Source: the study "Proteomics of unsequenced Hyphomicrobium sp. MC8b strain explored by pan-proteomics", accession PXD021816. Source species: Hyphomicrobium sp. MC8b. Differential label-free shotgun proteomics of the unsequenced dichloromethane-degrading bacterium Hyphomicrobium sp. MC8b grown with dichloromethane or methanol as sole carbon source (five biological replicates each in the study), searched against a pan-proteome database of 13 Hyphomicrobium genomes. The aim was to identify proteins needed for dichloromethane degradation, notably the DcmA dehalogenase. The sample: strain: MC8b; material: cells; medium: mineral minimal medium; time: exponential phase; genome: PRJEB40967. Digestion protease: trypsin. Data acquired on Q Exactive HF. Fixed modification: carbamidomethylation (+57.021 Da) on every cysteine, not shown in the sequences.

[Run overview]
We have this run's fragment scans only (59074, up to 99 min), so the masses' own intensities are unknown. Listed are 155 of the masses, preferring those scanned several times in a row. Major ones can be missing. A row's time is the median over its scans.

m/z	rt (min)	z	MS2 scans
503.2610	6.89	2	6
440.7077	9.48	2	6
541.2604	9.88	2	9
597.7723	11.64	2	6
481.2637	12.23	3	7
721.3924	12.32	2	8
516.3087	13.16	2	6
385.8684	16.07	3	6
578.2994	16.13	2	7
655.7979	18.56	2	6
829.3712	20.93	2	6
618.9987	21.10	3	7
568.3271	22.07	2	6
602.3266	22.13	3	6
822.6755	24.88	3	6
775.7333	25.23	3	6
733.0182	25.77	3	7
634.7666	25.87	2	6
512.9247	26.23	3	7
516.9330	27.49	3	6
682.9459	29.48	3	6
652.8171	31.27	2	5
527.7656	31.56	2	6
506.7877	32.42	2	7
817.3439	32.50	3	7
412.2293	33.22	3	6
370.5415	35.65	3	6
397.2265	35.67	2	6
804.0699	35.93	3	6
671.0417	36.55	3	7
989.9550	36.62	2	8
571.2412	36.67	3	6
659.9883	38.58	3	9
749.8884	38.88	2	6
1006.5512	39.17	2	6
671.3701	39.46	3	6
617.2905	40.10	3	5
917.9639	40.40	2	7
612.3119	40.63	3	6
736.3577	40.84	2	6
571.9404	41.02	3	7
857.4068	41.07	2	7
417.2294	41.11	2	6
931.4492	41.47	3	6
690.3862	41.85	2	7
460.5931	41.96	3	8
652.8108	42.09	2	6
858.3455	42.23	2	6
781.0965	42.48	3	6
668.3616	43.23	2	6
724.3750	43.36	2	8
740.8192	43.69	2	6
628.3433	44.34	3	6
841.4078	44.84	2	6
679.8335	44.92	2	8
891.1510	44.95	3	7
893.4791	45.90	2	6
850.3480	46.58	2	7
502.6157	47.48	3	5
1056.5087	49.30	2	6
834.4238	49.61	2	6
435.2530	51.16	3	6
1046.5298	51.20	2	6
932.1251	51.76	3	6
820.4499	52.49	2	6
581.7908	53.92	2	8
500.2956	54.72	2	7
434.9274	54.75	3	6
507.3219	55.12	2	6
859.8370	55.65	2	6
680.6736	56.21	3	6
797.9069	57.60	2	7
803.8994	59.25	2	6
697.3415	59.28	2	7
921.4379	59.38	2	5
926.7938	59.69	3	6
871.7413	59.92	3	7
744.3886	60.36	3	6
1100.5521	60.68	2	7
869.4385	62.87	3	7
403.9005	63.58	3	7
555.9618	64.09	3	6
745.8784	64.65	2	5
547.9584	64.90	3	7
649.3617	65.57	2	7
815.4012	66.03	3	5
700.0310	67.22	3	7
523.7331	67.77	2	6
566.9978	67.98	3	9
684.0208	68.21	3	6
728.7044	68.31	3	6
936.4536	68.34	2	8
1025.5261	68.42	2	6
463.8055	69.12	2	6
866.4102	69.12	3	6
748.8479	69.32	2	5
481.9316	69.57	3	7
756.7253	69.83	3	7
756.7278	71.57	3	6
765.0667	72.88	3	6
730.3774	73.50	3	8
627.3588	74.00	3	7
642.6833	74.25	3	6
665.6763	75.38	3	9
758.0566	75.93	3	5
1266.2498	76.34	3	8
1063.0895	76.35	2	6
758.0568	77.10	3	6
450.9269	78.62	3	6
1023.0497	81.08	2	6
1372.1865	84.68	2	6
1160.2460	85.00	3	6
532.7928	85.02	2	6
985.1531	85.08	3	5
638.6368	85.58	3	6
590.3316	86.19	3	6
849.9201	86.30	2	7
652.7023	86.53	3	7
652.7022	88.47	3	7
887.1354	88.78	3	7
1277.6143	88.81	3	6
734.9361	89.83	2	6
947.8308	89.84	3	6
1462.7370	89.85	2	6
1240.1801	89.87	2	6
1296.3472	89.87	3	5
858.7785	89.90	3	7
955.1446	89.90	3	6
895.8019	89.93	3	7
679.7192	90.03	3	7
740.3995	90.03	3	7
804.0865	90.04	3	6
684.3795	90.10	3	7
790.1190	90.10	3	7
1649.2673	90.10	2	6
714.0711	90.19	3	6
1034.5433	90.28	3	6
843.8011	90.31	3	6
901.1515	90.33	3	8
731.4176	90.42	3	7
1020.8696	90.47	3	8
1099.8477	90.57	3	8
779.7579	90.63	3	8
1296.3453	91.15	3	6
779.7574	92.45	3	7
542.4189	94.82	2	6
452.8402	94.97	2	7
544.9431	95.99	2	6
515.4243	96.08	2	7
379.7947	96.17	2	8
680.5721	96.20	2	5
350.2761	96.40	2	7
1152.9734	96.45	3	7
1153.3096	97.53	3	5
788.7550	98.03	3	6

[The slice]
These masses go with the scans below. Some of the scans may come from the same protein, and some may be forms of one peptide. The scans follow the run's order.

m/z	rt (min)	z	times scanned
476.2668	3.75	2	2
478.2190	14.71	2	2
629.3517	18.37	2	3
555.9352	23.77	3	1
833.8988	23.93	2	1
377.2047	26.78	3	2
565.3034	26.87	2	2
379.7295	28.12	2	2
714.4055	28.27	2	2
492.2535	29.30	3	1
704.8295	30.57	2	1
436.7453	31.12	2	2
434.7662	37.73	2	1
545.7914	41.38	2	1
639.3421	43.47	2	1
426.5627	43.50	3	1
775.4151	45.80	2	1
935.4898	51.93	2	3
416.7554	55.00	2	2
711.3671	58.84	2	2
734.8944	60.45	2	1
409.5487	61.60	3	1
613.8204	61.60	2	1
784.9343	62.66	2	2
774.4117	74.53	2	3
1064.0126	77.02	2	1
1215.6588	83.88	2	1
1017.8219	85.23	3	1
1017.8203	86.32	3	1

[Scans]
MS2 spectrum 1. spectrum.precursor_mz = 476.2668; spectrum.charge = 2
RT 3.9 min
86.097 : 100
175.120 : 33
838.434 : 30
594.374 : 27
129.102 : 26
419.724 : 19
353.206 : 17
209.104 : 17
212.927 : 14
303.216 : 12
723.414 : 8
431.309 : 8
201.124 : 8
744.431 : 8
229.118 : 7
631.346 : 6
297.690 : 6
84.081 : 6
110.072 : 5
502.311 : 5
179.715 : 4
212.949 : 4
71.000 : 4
Assigned peaks:
- 175.120: y1
- 303.216: y2
- 431.309: y3
- 594.374: y4
- 297.690: y4^2+
- 723.414: y5
- 838.434: y6
- 419.724: y6^2+
- 229.118: b2
- 353.206: y5-H2O^2+
- 201.124: a2
- 84.081: immonium K-NH3
- 86.097: immonium L/I
ID: IDEYKKR
P(correct): 99%

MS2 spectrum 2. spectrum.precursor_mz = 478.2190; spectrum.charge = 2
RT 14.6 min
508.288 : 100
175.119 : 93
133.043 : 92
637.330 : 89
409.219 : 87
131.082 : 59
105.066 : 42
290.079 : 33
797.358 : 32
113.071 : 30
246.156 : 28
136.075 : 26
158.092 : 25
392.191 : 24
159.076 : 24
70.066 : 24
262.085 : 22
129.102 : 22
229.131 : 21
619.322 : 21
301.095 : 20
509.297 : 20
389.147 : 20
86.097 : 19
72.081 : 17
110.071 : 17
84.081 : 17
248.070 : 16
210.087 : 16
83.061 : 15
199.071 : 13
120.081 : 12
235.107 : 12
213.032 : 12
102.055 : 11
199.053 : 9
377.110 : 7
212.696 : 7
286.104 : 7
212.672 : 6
Assigned peaks:
- 175.119: y1
- 246.156: y2
- 409.219: y3
- 508.288: y4
- 637.330: y5
- 797.358: y6
- 159.076: b2
- 158.092: y1-NH3
- 229.131: y2-NH3
- 392.191: y3-NH3
- 619.322: y5-H2O
- 301.095: b3-H2O
- 131.082: a2
- 235.107: int(YA)
- 248.070: int(SC)
- 262.085: int(CE-CO)
- 290.079: int(CE)
- 377.110: int(SCE)
- 389.147: int(CEV)
- 72.081: immonium V
- 102.055: immonium E
- 133.043: immonium C(cam)
- 136.075: immonium Y
ID: ASCEVYAR
P(correct): 99%

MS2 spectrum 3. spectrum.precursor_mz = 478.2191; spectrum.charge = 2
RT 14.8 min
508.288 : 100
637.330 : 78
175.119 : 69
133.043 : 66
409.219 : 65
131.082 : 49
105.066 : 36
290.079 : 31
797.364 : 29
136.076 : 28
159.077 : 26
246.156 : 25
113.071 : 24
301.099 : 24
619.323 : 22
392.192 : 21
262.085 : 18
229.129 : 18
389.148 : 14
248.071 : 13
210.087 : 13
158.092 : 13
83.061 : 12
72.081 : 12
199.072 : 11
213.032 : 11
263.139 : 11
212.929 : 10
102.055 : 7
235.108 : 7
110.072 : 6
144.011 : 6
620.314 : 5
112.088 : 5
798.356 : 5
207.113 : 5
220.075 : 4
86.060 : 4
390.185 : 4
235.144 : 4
The same precursor as scan 2 and at about the same time. Shared peaks include that scan's b2, y1, y2, y3, y4, y5 and y6.
Assigned peaks:
- 175.119: y1
- 246.156: y2
- 409.219: y3
- 508.288: y4
- 637.330: y5
- 797.364: y6
- 159.077: b2
- 158.092: y1-NH3
- 229.129: y2-NH3
- 392.192: y3-NH3
- 619.323: y5-H2O
- 301.099: b3-H2O
- 131.082: a2
- 207.113: int(YA-CO)
- 220.075: int(SC-CO)
- 235.108: int(YA)
- 235.144: int(VY-CO)
- 248.071: int(SC)
- 262.085: int(CE-CO)
- 263.139: int(VY)
- 290.079: int(CE)
- 389.148: int(CEV)
- 72.081: immonium V
- 102.055: immonium E
- 112.088: immonium R-NH3
- 133.043: immonium C(cam)
- 136.076: immonium Y
ID: ASCEVYAR
P(correct): 99%

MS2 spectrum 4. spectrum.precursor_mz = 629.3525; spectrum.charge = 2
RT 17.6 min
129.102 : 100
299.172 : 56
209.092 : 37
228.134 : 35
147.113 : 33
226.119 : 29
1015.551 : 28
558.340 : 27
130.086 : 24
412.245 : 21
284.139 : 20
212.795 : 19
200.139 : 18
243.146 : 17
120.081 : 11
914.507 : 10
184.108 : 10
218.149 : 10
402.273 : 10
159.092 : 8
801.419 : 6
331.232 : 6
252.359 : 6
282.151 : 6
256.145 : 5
Assigned peaks:
- 147.113: y1
- 558.340: y4
- 801.419: y6
- 914.507: y7
- 1015.551: y8
- 243.146: b2
- 129.102: y1-H2O
- 130.086: y1-NH3
- 226.119: b2-NH3
- 159.092: immonium W
ID: NKTLENPWKK
P(correct): 99%

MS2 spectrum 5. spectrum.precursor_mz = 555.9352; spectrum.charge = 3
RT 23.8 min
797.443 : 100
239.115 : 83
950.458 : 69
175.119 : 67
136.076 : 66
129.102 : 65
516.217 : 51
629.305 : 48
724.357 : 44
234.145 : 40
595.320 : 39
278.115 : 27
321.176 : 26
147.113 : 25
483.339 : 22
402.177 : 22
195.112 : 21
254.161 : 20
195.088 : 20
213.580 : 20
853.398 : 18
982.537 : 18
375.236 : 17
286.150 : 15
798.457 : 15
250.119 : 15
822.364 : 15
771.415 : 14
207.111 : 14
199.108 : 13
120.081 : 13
Assigned peaks:
- 147.113: y1
- 595.320: y4
- 724.357: y5
- 853.398: y6
- 950.458: y7
- 239.115: b2
- 402.177: b3
- 516.217: b4
- 629.305: b5
- 129.102: y1-H2O
- 250.119: int(YN-CO)
- 278.115: int(YN)
- 286.150: int(RE)
- 136.076: immonium Y
ID: THYNLSPEEYREK
P(correct): 99%

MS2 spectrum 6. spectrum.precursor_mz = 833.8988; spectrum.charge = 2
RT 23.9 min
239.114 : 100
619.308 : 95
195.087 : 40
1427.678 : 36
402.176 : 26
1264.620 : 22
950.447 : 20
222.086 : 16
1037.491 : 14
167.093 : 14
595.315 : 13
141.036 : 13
Assigned peaks:
- 595.315: y4
- 950.447: y7
- 1037.491: y8
- 1264.620: y10
- 1427.678: y11
- 239.114: b2
- 402.176: b3
ID: THYNLSPEEYREK with an M+1 precursor
P(correct): 90%

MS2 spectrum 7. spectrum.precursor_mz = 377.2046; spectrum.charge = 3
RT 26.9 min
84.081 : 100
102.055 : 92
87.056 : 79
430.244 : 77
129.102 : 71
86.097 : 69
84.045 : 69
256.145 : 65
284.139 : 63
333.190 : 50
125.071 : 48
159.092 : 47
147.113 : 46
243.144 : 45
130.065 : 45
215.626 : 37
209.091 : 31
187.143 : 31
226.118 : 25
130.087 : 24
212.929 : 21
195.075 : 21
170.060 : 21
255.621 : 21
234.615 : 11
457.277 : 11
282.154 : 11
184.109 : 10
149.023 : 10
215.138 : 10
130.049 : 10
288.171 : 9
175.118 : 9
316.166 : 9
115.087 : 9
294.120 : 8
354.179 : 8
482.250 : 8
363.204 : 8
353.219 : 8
Against scan 4, this peptide measures about 128.10 Da lighter. Shared peaks include scan 4's b2 and y1. Shifted by that mass: that scan's y4 to 430.244 (y3 here).
Assigned peaks:
- 147.113: y1
- 333.190: y2
- 430.244: y3
- 215.626: y3^2+
- 243.144: b2
- 457.277: b4
- 129.102: y1-H2O
- 130.087: y1-NH3
- 316.166: y2-NH3
- 226.118: b2-NH3
- 87.056: a1
- 84.045: immonium E-H2O
- 84.081: immonium K-NH3
- 86.097: immonium L/I
- 102.055: immonium E
- 159.092: immonium W
ID: NKTLENPWK
P(correct): 98%

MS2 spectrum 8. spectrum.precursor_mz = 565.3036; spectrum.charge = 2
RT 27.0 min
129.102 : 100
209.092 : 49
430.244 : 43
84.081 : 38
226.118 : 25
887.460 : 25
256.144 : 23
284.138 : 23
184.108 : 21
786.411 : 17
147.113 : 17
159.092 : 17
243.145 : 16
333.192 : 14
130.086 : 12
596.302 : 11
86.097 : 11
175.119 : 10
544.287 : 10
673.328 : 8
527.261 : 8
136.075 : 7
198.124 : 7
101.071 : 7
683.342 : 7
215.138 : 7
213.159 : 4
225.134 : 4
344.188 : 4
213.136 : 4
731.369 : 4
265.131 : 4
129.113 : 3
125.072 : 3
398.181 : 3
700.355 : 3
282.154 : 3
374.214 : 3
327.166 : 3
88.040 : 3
The same neutral mass as scan 7, at another charge and at about the same time. The peaks in common include scan 7's b2, y1, y2 and y3.
Assigned peaks:
- 147.113: y1
- 333.192: y2
- 430.244: y3
- 544.287: y4
- 673.328: y5
- 786.411: y6
- 887.460: y7
- 243.145: b2
- 344.188: b3
- 700.355: b6
- 129.102: y1-H2O
- 130.086: y1-NH3
- 527.261: y4-NH3
- 225.134: b2-H2O
- 226.118: b2-NH3
- 327.166: b3-NH3
- 215.138: int(TL)
- 256.144: int(PW-CO)
- 284.138: int(PW)
- 398.181: int(NPW)
- 84.081: immonium K-NH3
- 86.097: immonium L/I
- 159.092: immonium W
ID: NKTLENPWK
P(correct): 99%

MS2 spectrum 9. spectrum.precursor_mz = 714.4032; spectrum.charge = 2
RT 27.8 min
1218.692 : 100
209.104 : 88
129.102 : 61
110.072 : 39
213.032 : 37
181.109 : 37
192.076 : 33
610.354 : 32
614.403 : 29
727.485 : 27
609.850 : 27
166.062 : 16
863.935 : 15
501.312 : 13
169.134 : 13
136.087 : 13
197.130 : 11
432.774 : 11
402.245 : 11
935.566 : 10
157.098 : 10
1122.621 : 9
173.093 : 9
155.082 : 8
Assigned peaks:
- 402.245: y4
- 501.312: y5
- 614.403: y6
- 727.485: y7
- 432.774: y8^2+
- 935.566: y9
- 1218.692: y12
- 609.850: y12^2+
- 209.104: b2
- 181.109: a2
- 129.102: int(VG-CO)
- 155.082: int(PG)
- 157.098: int(VG)
- 110.072: immonium H
- 610.354: y12^2+ iso1
ID: AHPGEAHLLVGAVR with an M+1 precursor
P(correct): 99%

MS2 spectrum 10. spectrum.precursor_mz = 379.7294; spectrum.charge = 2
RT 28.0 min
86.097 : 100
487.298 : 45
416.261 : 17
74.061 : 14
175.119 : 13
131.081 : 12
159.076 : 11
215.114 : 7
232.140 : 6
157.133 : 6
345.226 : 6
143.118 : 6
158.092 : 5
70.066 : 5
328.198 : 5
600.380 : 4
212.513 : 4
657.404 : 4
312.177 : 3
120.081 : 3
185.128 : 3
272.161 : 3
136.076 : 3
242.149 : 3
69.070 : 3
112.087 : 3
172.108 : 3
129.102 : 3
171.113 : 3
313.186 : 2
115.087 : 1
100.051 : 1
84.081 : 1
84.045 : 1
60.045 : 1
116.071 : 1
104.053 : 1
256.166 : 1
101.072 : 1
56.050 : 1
Assigned peaks:
- 175.119: y1
- 232.140: y2
- 345.226: y3
- 416.261: y4
- 487.298: y5
- 600.380: y6
- 657.404: y7
- 159.076: b2
- 272.161: b3
- 158.092: y1-NH3
- 215.114: y2-NH3
- 328.198: y3-NH3
- 74.061: a1
- 131.081: a2
- 143.118: int(GI-CO)
- 157.133: int(IA-CO)
- 171.113: int(GI)
- 185.128: int(IA)
- 242.149: int(GIA)
- 256.166: int(IAA)
- 313.186: int(GIAA)
- 86.097: immonium L/I
- 112.087: immonium R-NH3
ID: TGIAAIGR
P(correct): 99%

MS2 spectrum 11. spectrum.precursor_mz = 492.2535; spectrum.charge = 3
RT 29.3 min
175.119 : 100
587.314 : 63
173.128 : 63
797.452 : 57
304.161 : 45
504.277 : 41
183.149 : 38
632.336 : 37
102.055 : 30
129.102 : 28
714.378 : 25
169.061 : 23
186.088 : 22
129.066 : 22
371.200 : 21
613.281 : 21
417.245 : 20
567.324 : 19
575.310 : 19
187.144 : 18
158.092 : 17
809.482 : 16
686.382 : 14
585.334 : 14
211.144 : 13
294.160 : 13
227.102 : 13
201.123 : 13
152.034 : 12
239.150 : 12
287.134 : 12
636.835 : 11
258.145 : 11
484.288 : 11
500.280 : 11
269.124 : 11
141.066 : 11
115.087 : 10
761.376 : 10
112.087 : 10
Assigned peaks: -
ID: no confident match

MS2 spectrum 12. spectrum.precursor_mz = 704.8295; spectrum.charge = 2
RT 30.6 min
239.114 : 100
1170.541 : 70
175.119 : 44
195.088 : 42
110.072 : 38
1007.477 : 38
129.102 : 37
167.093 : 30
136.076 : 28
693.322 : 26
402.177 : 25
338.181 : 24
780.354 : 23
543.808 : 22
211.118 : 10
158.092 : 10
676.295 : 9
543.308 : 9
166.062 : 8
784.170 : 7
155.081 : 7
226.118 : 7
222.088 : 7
Compared with scan 5, this peptide measures about 257.14 Da lighter. Recurring here: that scan's b2 and b3. Shifted by that mass: that scan's y4 to 338.181 (y2 here), y7 to 693.322 (y5 here).
Assigned peaks:
- 175.119: y1
- 338.181: y2
- 693.322: y5
- 780.354: y6
- 1007.477: y8
- 1170.541: y9
- 239.114: b2
- 402.177: b3
- 158.092: y1-NH3
- 676.295: y5-NH3
- 211.118: a2
- 110.072: immonium H
- 136.076: immonium Y
ID: THYNLSPEEYR
P(correct): 99%

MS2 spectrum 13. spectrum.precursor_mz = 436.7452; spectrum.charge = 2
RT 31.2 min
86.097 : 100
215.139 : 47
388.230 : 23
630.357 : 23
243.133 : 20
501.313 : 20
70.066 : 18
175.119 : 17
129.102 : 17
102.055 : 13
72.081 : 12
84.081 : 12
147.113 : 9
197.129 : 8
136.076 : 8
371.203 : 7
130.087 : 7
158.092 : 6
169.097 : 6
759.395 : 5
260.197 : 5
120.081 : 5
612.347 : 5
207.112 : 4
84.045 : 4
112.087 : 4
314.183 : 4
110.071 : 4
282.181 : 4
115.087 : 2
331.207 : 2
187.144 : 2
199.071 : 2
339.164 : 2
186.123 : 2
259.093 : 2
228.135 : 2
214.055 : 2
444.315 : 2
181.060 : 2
Assigned peaks:
- 175.119: y1
- 331.207: y3
- 388.230: y4
- 501.313: y5
- 630.357: y6
- 759.395: y7
- 243.133: b2
- 158.092: y1-NH3
- 314.183: y3-NH3
- 371.203: y4-NH3
- 612.347: y6-H2O
- 215.139: a2
- 228.135: int(LGG)
- 259.093: int(EE)
- 72.081: immonium V
- 84.045: immonium E-H2O
- 86.097: immonium L/I
- 102.055: immonium E
- 112.087: immonium R-NH3
ID: LEELGGVR
P(correct): 99%

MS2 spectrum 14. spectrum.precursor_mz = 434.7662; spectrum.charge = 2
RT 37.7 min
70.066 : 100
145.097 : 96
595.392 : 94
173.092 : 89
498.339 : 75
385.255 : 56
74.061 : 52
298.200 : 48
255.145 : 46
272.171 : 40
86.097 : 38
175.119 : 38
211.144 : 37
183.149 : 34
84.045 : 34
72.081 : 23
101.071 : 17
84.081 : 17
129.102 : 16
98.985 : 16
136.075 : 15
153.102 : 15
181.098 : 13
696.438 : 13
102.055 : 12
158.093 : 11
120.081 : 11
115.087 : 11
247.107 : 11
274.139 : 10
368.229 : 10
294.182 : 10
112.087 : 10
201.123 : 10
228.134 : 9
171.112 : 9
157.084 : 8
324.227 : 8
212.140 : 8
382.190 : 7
Assigned peaks:
- 175.119: y1
- 272.171: y2
- 385.255: y3
- 498.339: y4
- 595.392: y5
- 298.200: y5^2+
- 696.438: y6
- 173.092: b2
- 274.139: b3
- 158.093: y1-NH3
- 255.145: y2-NH3
- 368.229: y3-NH3
- 74.061: a1
- 145.097: a2
- 183.149: int(PL-CO)
- 211.144: int(PL)
- 324.227: int(PLL)
- 70.066: immonium P
- 86.097: immonium L/I
- 112.087: immonium R-NH3
ID: TATPLLPR
P(correct): 99%

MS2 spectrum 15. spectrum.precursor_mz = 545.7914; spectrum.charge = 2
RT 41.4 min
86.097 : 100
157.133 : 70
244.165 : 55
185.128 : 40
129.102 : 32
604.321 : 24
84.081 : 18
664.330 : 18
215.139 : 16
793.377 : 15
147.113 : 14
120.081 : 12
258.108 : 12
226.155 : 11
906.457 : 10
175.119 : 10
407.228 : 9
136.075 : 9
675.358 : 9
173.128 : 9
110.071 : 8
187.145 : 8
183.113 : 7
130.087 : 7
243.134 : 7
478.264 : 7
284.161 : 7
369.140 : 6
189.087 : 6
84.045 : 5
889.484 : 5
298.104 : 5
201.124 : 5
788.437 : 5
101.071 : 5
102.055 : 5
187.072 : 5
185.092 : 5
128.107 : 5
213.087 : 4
Assigned peaks:
- 147.113: y1
- 244.165: y2
- 407.228: y3
- 478.264: y4
- 664.330: y6
- 793.377: y7
- 906.457: y8
- 185.128: b2
- 129.102: y1-H2O
- 130.087: y1-NH3
- 226.155: y2-H2O
- 157.133: a2
- 187.072: int(EG)
- 215.139: int(LE-CO)
- 243.134: int(LE)
- 258.108: int(GEA)
- 84.045: immonium E-H2O
- 84.081: immonium K-NH3
- 86.097: immonium L/I
- 102.055: immonium E
- 136.075: immonium Y
ID: ALLEGEAYPK
P(correct): 99%

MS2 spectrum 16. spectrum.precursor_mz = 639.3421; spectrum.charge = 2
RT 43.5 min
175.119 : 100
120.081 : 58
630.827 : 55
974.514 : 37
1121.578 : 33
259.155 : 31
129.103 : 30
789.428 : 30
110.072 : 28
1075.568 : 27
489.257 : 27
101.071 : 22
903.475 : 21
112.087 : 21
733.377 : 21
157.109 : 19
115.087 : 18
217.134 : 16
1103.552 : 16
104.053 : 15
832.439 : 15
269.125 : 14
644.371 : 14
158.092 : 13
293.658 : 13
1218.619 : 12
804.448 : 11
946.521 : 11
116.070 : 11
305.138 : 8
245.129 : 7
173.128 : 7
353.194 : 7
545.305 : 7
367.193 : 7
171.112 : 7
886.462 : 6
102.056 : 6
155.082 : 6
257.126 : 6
Assigned peaks:
- 175.119: y1
- 545.305: y5
- 789.428: y7
- 1121.578: y10
- 489.257: b4
- 293.658: b5^2+
- 733.377: b6
- 367.193: b6^2+
- 832.439: b7
- 903.475: b8
- 974.514: b9
- 1103.552: b10
- 157.109: y1-H2O
- 158.092: y1-NH3
- 886.462: b8-NH3
- 804.448: a7
- 946.521: a9
- 1075.568: a10
- 630.827: parent-NH3^2+
- 171.112: int(VA)
- 217.134: int(PF-CO)
- 245.129: int(PF)
- 102.056: immonium E
- 112.087: immonium R-NH3
- 120.081: immonium F
ID: RFANPFVAAER
P(correct): 99%

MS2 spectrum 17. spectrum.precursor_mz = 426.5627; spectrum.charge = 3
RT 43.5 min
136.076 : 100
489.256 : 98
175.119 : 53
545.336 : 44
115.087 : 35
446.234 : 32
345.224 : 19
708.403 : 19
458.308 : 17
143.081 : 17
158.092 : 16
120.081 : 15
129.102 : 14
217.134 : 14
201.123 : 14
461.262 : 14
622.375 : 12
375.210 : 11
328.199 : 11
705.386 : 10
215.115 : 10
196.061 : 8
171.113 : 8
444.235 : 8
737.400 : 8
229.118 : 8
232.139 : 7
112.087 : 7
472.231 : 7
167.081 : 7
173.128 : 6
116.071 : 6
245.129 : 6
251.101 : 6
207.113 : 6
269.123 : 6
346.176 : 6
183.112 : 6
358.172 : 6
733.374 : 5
The same neutral mass as scan 16, at another charge and at about the same time. Shared peaks include scan 16's b4, b6 and y1.
Assigned peaks:
- 175.119: y1
- 446.234: y4
- 375.210: b3
- 489.256: b4
- 245.129: b4^2+
- 733.374: b6
- 158.092: y1-NH3
- 358.172: y3-NH3
- 472.231: b4-NH3
- 461.262: a4
- 112.087: immonium R-NH3
- 120.081: immonium F
ID: RFANPFVAAER
P(correct): 99%

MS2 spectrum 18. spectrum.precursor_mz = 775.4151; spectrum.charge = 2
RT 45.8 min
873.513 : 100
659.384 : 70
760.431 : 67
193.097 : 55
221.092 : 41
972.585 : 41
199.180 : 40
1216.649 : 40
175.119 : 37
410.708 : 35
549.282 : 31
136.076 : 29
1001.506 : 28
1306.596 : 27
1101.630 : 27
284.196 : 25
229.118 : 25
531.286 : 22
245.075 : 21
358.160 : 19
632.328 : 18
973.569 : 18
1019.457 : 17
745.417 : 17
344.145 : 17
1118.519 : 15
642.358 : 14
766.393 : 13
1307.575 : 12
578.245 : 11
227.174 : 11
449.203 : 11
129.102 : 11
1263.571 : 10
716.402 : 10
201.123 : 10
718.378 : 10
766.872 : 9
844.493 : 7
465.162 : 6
Assigned peaks:
- 659.384: y6
- 760.431: y7
- 873.513: y8
- 972.585: y9
- 1101.630: y10
- 1216.649: y11
- 221.092: b2
- 449.203: b4
- 578.245: b5
- 129.102: y1-H2O
- 642.358: y6-NH3
- 193.097: a2
- 201.123: int(ID-CO)
- 229.118: int(ID)
- 245.075: int(DE)
- 344.145: int(DEV)
- 358.160: int(IDE)
- 136.076: immonium Y
ID: GYIDEVITPSATRK
P(correct): 99%

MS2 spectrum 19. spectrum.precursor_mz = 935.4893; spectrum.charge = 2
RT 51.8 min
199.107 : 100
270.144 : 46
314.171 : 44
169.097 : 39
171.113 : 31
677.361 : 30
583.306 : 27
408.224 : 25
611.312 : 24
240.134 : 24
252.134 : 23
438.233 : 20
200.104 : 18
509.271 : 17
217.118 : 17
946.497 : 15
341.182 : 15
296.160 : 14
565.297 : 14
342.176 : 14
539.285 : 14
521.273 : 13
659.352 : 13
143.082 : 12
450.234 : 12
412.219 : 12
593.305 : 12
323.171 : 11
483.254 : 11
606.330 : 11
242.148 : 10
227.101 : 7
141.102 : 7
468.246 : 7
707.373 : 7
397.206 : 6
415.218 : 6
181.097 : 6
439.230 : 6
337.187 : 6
Assigned peaks: -
ID: unassigned

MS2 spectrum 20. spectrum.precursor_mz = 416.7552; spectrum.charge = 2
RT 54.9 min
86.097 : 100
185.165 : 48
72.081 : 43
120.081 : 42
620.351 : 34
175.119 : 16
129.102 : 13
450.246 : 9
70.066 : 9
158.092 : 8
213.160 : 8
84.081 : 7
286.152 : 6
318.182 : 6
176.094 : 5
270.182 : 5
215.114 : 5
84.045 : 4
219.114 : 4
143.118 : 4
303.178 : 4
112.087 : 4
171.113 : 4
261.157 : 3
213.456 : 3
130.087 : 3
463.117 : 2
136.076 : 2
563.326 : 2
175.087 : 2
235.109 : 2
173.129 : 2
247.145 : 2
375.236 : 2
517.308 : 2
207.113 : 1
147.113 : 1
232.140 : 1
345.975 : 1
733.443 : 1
Assigned peaks:
- 175.119: y1
- 232.140: y2
- 303.178: y3
- 450.246: y4
- 563.326: y5
- 620.351: y6
- 213.160: b2
- 270.182: b3
- 158.092: y1-NH3
- 215.114: y2-NH3
- 286.152: y3-NH3
- 185.165: a2
- 143.118: int(IG-CO)
- 171.113: int(IG)
- 219.114: int(FA)
- 261.157: int(LF)
- 318.182: int(GLF)
- 72.081: immonium V
- 86.097: immonium L/I
- 112.087: immonium R-NH3
- 120.081: immonium F
ID: VIGLFAGR
P(correct): 99%

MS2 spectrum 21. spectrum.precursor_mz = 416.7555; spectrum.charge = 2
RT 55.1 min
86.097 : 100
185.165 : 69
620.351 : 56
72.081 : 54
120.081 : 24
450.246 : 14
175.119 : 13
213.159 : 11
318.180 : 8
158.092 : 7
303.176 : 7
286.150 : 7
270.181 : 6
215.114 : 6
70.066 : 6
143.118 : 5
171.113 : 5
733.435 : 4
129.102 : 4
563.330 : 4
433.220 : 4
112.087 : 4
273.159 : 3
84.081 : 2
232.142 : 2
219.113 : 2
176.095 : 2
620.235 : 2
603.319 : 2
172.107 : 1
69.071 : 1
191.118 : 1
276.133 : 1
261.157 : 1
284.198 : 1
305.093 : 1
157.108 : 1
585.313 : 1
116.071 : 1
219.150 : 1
The same precursor as scan 20 and at about the same time. Recurring here: scan 20's b2, b3, y1, y2, y3, y4, y5 and y6.
Assigned peaks:
- 175.119: y1
- 232.142: y2
- 303.176: y3
- 450.246: y4
- 563.330: y5
- 620.351: y6
- 733.435: y7
- 213.159: b2
- 270.181: b3
- 157.108: y1-H2O
- 158.092: y1-NH3
- 215.114: y2-NH3
- 286.150: y3-NH3
- 433.220: y4-NH3
- 603.319: y6-NH3
- 185.165: a2
- 143.118: int(IG-CO)
- 171.113: int(IG)
- 191.118: int(FA-CO)
- 219.113: int(FA)
- 276.133: int(FAG)
- 284.198: int(IGL)
- 318.180: int(GLF)
- 72.081: immonium V
- 86.097: immonium L/I
- 112.087: immonium R-NH3
- 120.081: immonium F
ID: VIGLFAGR
P(correct): 99%

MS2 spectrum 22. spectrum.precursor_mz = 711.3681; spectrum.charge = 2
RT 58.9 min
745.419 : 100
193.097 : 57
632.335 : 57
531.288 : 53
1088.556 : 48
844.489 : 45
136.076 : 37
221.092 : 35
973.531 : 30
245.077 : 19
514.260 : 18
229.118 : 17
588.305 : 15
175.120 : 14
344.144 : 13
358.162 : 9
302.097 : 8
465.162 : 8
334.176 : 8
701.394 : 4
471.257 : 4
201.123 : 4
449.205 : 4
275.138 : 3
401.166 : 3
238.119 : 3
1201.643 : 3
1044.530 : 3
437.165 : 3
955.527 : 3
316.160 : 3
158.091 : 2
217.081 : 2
Relative to scan 18, the neutral mass is about 128.09 Da lighter. Recurring here: scan 18's b2 and b4. Shifted by that mass: scan 18's y6 to 531.288 (y5 here), y7 to 632.335 (y6 here), y8 to 745.419 (y7 here), y9 to 844.489 (y8 here), y10 to 973.531 (y9 here).
Assigned peaks:
- 175.120: y1
- 531.288: y5
- 632.335: y6
- 745.419: y7
- 844.489: y8
- 973.531: y9
- 1088.556: y10
- 1201.643: y11
- 221.092: b2
- 334.176: b3
- 449.205: b4
- 158.091: y1-NH3
- 514.260: y5-NH3
- 955.527: y9-H2O
- 193.097: a2
- 201.123: int(ID-CO)
- 217.081: int(DE-CO)
- 229.118: int(ID)
- 245.077: int(DE)
- 344.144: int(DEV)
- 358.162: int(IDE)
- 136.076: immonium Y
ID: GYIDEVITPSATR
P(correct): 99%

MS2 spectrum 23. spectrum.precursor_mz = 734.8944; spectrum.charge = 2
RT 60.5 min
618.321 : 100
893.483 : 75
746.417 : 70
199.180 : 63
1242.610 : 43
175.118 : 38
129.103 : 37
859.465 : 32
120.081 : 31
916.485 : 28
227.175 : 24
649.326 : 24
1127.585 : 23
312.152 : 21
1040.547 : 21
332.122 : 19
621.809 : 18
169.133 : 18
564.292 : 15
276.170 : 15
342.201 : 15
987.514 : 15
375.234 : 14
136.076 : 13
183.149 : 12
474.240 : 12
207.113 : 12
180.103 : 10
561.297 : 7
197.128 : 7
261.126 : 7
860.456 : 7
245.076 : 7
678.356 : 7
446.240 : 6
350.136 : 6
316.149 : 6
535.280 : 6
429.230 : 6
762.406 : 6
Assigned peaks:
- 175.118: y1
- 375.234: y3
- 561.297: y5
- 618.321: y6
- 746.417: y7
- 893.483: y8
- 1040.547: y9
- 1127.585: y10
- 564.292: y10^2+
- 1242.610: y11
- 621.809: y11^2+
- 678.356: y12^2+
- 227.175: b2
- 342.201: b3
- 429.230: b4
- 199.180: a2
- 276.170: int(FK)
- 316.149: int(LDS)
- 332.122: int(DSF-H2O)
- 350.136: int(DSF)
- 120.081: immonium F
ID: LLDSFFKGGETVR
P(correct): 99%

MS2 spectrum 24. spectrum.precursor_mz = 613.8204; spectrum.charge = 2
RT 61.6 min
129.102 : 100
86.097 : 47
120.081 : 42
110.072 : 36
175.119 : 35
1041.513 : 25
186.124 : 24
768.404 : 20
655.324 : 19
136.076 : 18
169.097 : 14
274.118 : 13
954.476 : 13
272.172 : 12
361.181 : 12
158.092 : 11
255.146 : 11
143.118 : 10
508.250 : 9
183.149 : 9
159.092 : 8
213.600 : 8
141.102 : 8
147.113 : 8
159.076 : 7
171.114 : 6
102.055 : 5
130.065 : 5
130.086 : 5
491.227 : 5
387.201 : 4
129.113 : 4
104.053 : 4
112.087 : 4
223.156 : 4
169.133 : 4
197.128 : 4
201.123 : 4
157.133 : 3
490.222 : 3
Assigned peaks:
- 175.119: y1
- 361.181: y3
- 508.250: y4
- 655.324: y5
- 768.404: y6
- 954.476: y7
- 1041.513: y8
- 186.124: b2
- 158.092: y1-NH3
- 491.227: y4-NH3
- 169.097: b2-NH3
- 255.146: b3-H2O
- 274.118: int(SW)
- 387.201: int(SWL)
- 86.097: immonium L/I
- 102.055: immonium E
- 112.087: immonium R-NH3
- 120.081: immonium F
- 129.113: immonium R
- 159.092: immonium W
ID: GKSWLFFGER
P(correct): 99%

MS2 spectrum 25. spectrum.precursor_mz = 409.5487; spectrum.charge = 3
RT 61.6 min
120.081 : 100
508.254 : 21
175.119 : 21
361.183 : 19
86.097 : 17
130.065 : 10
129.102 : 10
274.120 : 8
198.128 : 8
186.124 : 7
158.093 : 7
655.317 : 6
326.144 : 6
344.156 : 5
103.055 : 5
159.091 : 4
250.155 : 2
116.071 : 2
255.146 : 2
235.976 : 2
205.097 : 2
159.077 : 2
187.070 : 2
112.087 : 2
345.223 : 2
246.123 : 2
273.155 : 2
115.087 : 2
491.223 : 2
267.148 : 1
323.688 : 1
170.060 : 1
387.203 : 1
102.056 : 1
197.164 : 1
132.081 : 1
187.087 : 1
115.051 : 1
The same neutral mass as scan 24, in a different charge state and at about the same time. The peaks in common include scan 24's b2, y1, y3, y4 and y5.
Assigned peaks:
- 175.119: y1
- 361.183: y3
- 508.254: y4
- 655.317: y5
- 186.124: b2
- 273.155: b3
- 158.093: y1-NH3
- 344.156: y3-NH3
- 491.223: y4-NH3
- 255.146: b3-H2O
- 159.077: int(GE-CO)
- 187.070: int(GE)
- 205.097: int(FG)
- 246.123: int(SW-CO)
- 274.120: int(SW)
- 387.203: int(SWL)
- 86.097: immonium L/I
- 102.056: immonium E
- 112.087: immonium R-NH3
- 120.081: immonium F
- 159.091: immonium W
ID: GKSWLFFGER
P(correct): 99%

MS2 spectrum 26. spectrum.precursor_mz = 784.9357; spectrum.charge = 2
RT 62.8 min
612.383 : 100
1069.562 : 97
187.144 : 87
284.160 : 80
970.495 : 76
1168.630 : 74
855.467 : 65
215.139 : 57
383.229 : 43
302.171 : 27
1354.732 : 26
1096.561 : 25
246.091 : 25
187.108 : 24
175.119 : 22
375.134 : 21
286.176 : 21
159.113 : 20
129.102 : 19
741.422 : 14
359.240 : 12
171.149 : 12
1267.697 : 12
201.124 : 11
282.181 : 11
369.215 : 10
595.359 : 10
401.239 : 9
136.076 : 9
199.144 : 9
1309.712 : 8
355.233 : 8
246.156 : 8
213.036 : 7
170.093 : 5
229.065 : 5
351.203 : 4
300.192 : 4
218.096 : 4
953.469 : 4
Assigned peaks:
- 175.119: y1
- 246.156: y2
- 359.240: y3
- 612.383: y6
- 741.422: y7
- 855.467: y8
- 970.495: y9
- 1069.562: y10
- 1168.630: y11
- 1267.697: y12
- 1354.732: y13
- 215.139: b2
- 302.171: b3
- 401.239: b4
- 595.359: y6-NH3
- 953.469: y9-NH3
- 284.160: b3-H2O
- 383.229: b4-H2O
- 187.144: a2
- 159.113: int(SV-CO)
- 171.149: int(VV-CO)
- 187.108: int(SV)
- 199.144: int(VV)
- 201.124: int(LS)
- 282.181: int(LSV-H2O)
- 286.176: int(SVV)
- 300.192: int(LSV)
ID: TLSVVVDNEPGVLAR
P(correct): 99%

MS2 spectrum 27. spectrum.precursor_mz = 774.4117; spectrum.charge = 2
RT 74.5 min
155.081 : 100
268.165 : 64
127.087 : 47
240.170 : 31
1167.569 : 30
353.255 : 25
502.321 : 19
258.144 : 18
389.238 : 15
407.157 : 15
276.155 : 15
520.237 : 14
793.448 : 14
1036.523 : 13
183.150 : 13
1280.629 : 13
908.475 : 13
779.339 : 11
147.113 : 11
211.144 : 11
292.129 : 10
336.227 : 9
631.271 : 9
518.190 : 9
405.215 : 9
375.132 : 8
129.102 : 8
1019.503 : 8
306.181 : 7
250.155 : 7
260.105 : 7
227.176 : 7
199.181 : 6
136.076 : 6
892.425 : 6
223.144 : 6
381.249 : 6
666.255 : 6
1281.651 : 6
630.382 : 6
Assigned peaks:
- 147.113: y1
- 276.155: y2
- 389.238: y3
- 502.321: y4
- 630.382: y5
- 793.448: y6
- 908.475: y7
- 1036.523: y8
- 1167.569: y9
- 155.081: b2
- 268.165: b3
- 381.249: b4
- 129.102: y1-H2O
- 258.144: y2-H2O
- 1019.503: y8-NH3
- 250.155: b3-H2O
- 127.087: a2
- 240.170: a3
- 353.255: a4
- 183.150: int(PL-CO)
- 199.181: int(LL-CO)
- 211.144: int(PL)
- 227.176: int(LL)
- 260.105: int(MQ)
- 292.129: int(YQ)
- 375.132: int(MQD)
- 405.215: int(YQL)
- 407.157: int(QDY)
- 520.237: int(DYQL)
- 136.076: immonium Y
ID: GPLLMQDYQLLEK
P(correct): 99%

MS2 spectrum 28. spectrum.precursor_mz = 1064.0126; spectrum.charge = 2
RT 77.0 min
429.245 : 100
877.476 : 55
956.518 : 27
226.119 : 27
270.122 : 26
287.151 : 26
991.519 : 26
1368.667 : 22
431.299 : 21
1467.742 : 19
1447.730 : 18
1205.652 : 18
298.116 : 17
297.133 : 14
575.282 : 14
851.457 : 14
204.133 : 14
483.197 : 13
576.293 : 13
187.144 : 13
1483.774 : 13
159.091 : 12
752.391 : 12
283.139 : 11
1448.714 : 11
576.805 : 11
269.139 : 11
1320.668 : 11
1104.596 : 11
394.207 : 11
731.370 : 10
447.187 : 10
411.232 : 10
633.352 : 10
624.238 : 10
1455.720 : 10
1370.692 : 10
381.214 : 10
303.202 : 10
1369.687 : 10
Assigned peaks: -
ID: no peptide assigned

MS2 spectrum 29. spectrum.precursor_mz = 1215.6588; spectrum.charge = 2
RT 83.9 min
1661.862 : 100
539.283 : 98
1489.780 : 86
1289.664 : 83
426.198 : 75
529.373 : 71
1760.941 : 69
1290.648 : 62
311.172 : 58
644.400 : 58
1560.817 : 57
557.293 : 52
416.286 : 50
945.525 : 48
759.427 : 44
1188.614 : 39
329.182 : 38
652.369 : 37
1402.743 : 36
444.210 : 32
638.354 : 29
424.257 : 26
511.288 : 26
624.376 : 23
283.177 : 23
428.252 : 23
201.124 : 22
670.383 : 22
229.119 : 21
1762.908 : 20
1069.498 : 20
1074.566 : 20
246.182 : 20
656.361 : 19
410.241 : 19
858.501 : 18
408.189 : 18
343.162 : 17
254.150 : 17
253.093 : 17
Assigned peaks: -
ID: unknown

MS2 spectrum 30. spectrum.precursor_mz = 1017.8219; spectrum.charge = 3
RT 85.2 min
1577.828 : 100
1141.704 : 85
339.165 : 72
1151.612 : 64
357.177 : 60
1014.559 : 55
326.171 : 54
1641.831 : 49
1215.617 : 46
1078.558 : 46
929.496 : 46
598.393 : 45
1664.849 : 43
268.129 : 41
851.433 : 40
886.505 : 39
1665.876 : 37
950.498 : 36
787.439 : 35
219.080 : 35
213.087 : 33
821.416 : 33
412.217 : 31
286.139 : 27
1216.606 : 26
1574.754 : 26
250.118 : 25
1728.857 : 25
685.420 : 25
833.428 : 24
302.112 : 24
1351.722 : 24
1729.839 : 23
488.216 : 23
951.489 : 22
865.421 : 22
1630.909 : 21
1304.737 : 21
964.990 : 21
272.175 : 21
Assigned peaks:
- 851.433: y7
- 950.498: y8
- 1078.558: y9
- 1215.617: y10
- 1641.831: y14
- 821.416: y14^2+
- 1728.857: y15
- 964.990: y17^2+
- 286.139: b3
- 357.177: b4
- 488.216: b5
- 1014.559: y9-CH4SO
- 1151.612: y10-CH4SO
- 1577.828: y14-CH4SO
- 1664.849: y15-CH4SO
- 268.129: b3-H2O
- 339.165: b4-H2O
ID: SPTAMWDFWSLSPESLHQVTILM[Oxidation]SDR with an M+1 precursor
P(correct): 90%

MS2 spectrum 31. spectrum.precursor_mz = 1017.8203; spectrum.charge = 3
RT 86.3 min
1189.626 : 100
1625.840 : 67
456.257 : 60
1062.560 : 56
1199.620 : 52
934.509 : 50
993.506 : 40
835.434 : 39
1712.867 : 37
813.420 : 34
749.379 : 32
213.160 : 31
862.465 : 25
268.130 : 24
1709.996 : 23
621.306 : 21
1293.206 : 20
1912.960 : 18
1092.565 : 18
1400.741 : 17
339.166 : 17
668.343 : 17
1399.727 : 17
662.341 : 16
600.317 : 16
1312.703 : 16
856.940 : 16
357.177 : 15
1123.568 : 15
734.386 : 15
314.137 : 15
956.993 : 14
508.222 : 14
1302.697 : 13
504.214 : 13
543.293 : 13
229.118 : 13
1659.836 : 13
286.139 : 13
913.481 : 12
Assigned peaks:
- 508.222: y4
- 621.306: y5
- 734.386: y6
- 835.434: y7
- 934.509: y8
- 1062.560: y9
- 1199.620: y10
- 600.317: y10^2+
- 1312.703: y11
- 1399.727: y12
- 1625.840: y14
- 813.420: y14^2+
- 1712.867: y15
- 856.940: y15^2+
- 913.481: y16^2+
- 1912.960: y17
- 956.993: y17^2+
- 1123.568: y19^2+
- 286.139: b3
- 357.177: b4
- 504.214: b5
- 268.130: b3-H2O
- 339.166: b4-H2O
- 314.137: int(SPE)
- 1400.741: y12 iso1
ID: SPTAM[Oxidation]WDFWSLSPESLHQVTILMSDR with an M+1 precursor
P(correct): 95%

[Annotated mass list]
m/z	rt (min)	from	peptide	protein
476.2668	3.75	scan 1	IDEYKKR	Propionyl-CoA carboxylase beta chain (A0A1I7NCN1)
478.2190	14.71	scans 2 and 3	ASCEVYAR	-
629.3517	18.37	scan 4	NKTLENPWKK	Propionyl-CoA carboxylase beta chain (A0A1I7NCN1)
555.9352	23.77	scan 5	THYNLSPEEYREK	Predicted transcriptional regulator (A0A1I7NBA5)
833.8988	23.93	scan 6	THYNLSPEEYREK with an M+1 precursor	Predicted transcriptional regulator (A0A1I7NBA5)
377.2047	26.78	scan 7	NKTLENPWK	Propionyl-CoA carboxylase beta chain (A0A1I7NCN1)
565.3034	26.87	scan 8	NKTLENPWK	Propionyl-CoA carboxylase beta chain (A0A1I7NCN1)
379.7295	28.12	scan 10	TGIAAIGR	Acetolactate synthase small subunit (A0A1I7N3U0)
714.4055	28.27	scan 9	AHPGEAHLLVGAVR with an M+1 precursor	Sulfite reductase [NADPH] flavoprotein alpha-component (A0A1I7NW55)
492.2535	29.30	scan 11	not assigned	-
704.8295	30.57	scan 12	THYNLSPEEYR	Predicted transcriptional regulator (A0A1I7NBA5)
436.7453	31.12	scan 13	LEELGGVR	Sulfite reductase [NADPH] flavoprotein alpha-component (A0A1I7NW55)
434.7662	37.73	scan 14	TATPLLPR	Sulfite reductase [NADPH] flavoprotein alpha-component (A0A1I7NW55)
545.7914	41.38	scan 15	ALLEGEAYPK	Sulfite reductase [NADPH] flavoprotein alpha-component (A0A1I7NW55)
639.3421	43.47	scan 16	RFANPFVAAER	Propionyl-CoA carboxylase beta chain (A0A1I7NCN1)
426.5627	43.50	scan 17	RFANPFVAAER	Propionyl-CoA carboxylase beta chain (A0A1I7NCN1)
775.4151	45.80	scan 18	GYIDEVITPSATRK	Propionyl-CoA carboxylase beta chain (A0A1I7NCN1)
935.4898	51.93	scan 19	not assigned	-
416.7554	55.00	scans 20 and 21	VIGLFAGR	Acetolactate synthase small subunit (A0A1I7N3U0)
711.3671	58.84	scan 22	GYIDEVITPSATR	Propionyl-CoA carboxylase beta chain (A0A1I7NCN1)
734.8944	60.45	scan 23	LLDSFFKGGETVR	-
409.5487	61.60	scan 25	GKSWLFFGER	Sulfite reductase [NADPH] flavoprotein alpha-component (A0A1I7NW55)
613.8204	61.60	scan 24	GKSWLFFGER	Sulfite reductase [NADPH] flavoprotein alpha-component (A0A1I7NW55)
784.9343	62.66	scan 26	TLSVVVDNEPGVLAR	Acetolactate synthase small subunit (A0A1I7N3U0)
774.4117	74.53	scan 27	GPLLMQDYQLLEK	catalase (A0A1I7MYH2)
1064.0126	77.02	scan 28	not assigned	-
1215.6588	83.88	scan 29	not assigned	-
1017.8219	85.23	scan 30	SPTAMWDFWSLSPESLHQVTILM[Oxidation]SDR with an M+1 precursor	catalase (A0A1I7MYH2)
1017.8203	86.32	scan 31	SPTAM[Oxidation]WDFWSLSPESLHQVTILMSDR with an M+1 precursor	catalase (A0A1I7MYH2)

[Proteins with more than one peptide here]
- Scans 1, 4, 7, 8, 16, 17, 18 and 22: 6 peptides of Propionyl-CoA carboxylase beta chain (SAMN04488557_1583, A0A1I7NCN1, Hyphomicrobium facile). These scans cover residues 454-484 and 495-504 of its 510 residues.
- Scans 5, 6 and 12: 2 peptides of Predicted transcriptional regulator (SAMN04488557_1448, A0A1I7NBA5, Hyphomicrobium facile). These scans cover residues 109-121 of its 154 residues.
- Scans 9, 13, 14, 15, 24 and 25: 5 peptides of Sulfite reductase [NADPH] flavoprotein alpha-component (SAMN04488557_3865, A0A1I7NW55, Hyphomicrobium facile). These scans cover residues 2-9, 172-179, 339-348, 391-404 and 476-485 of its 594 residues.
- Scans 10, 20, 21 and 26: 3 peptides of Acetolactate synthase small subunit (SAMN04488557_1227, A0A1I7N3U0, Hyphomicrobium facile). These scans cover residues 23-45 and 170-177 of its 181 residues.
- Scans 27, 30 and 31: 2 peptides of catalase (SAMN04488557_0766, A0A1I7MYH2, Hyphomicrobium facile). These scans cover residues 27-39 and 156-181 of its 501 residues.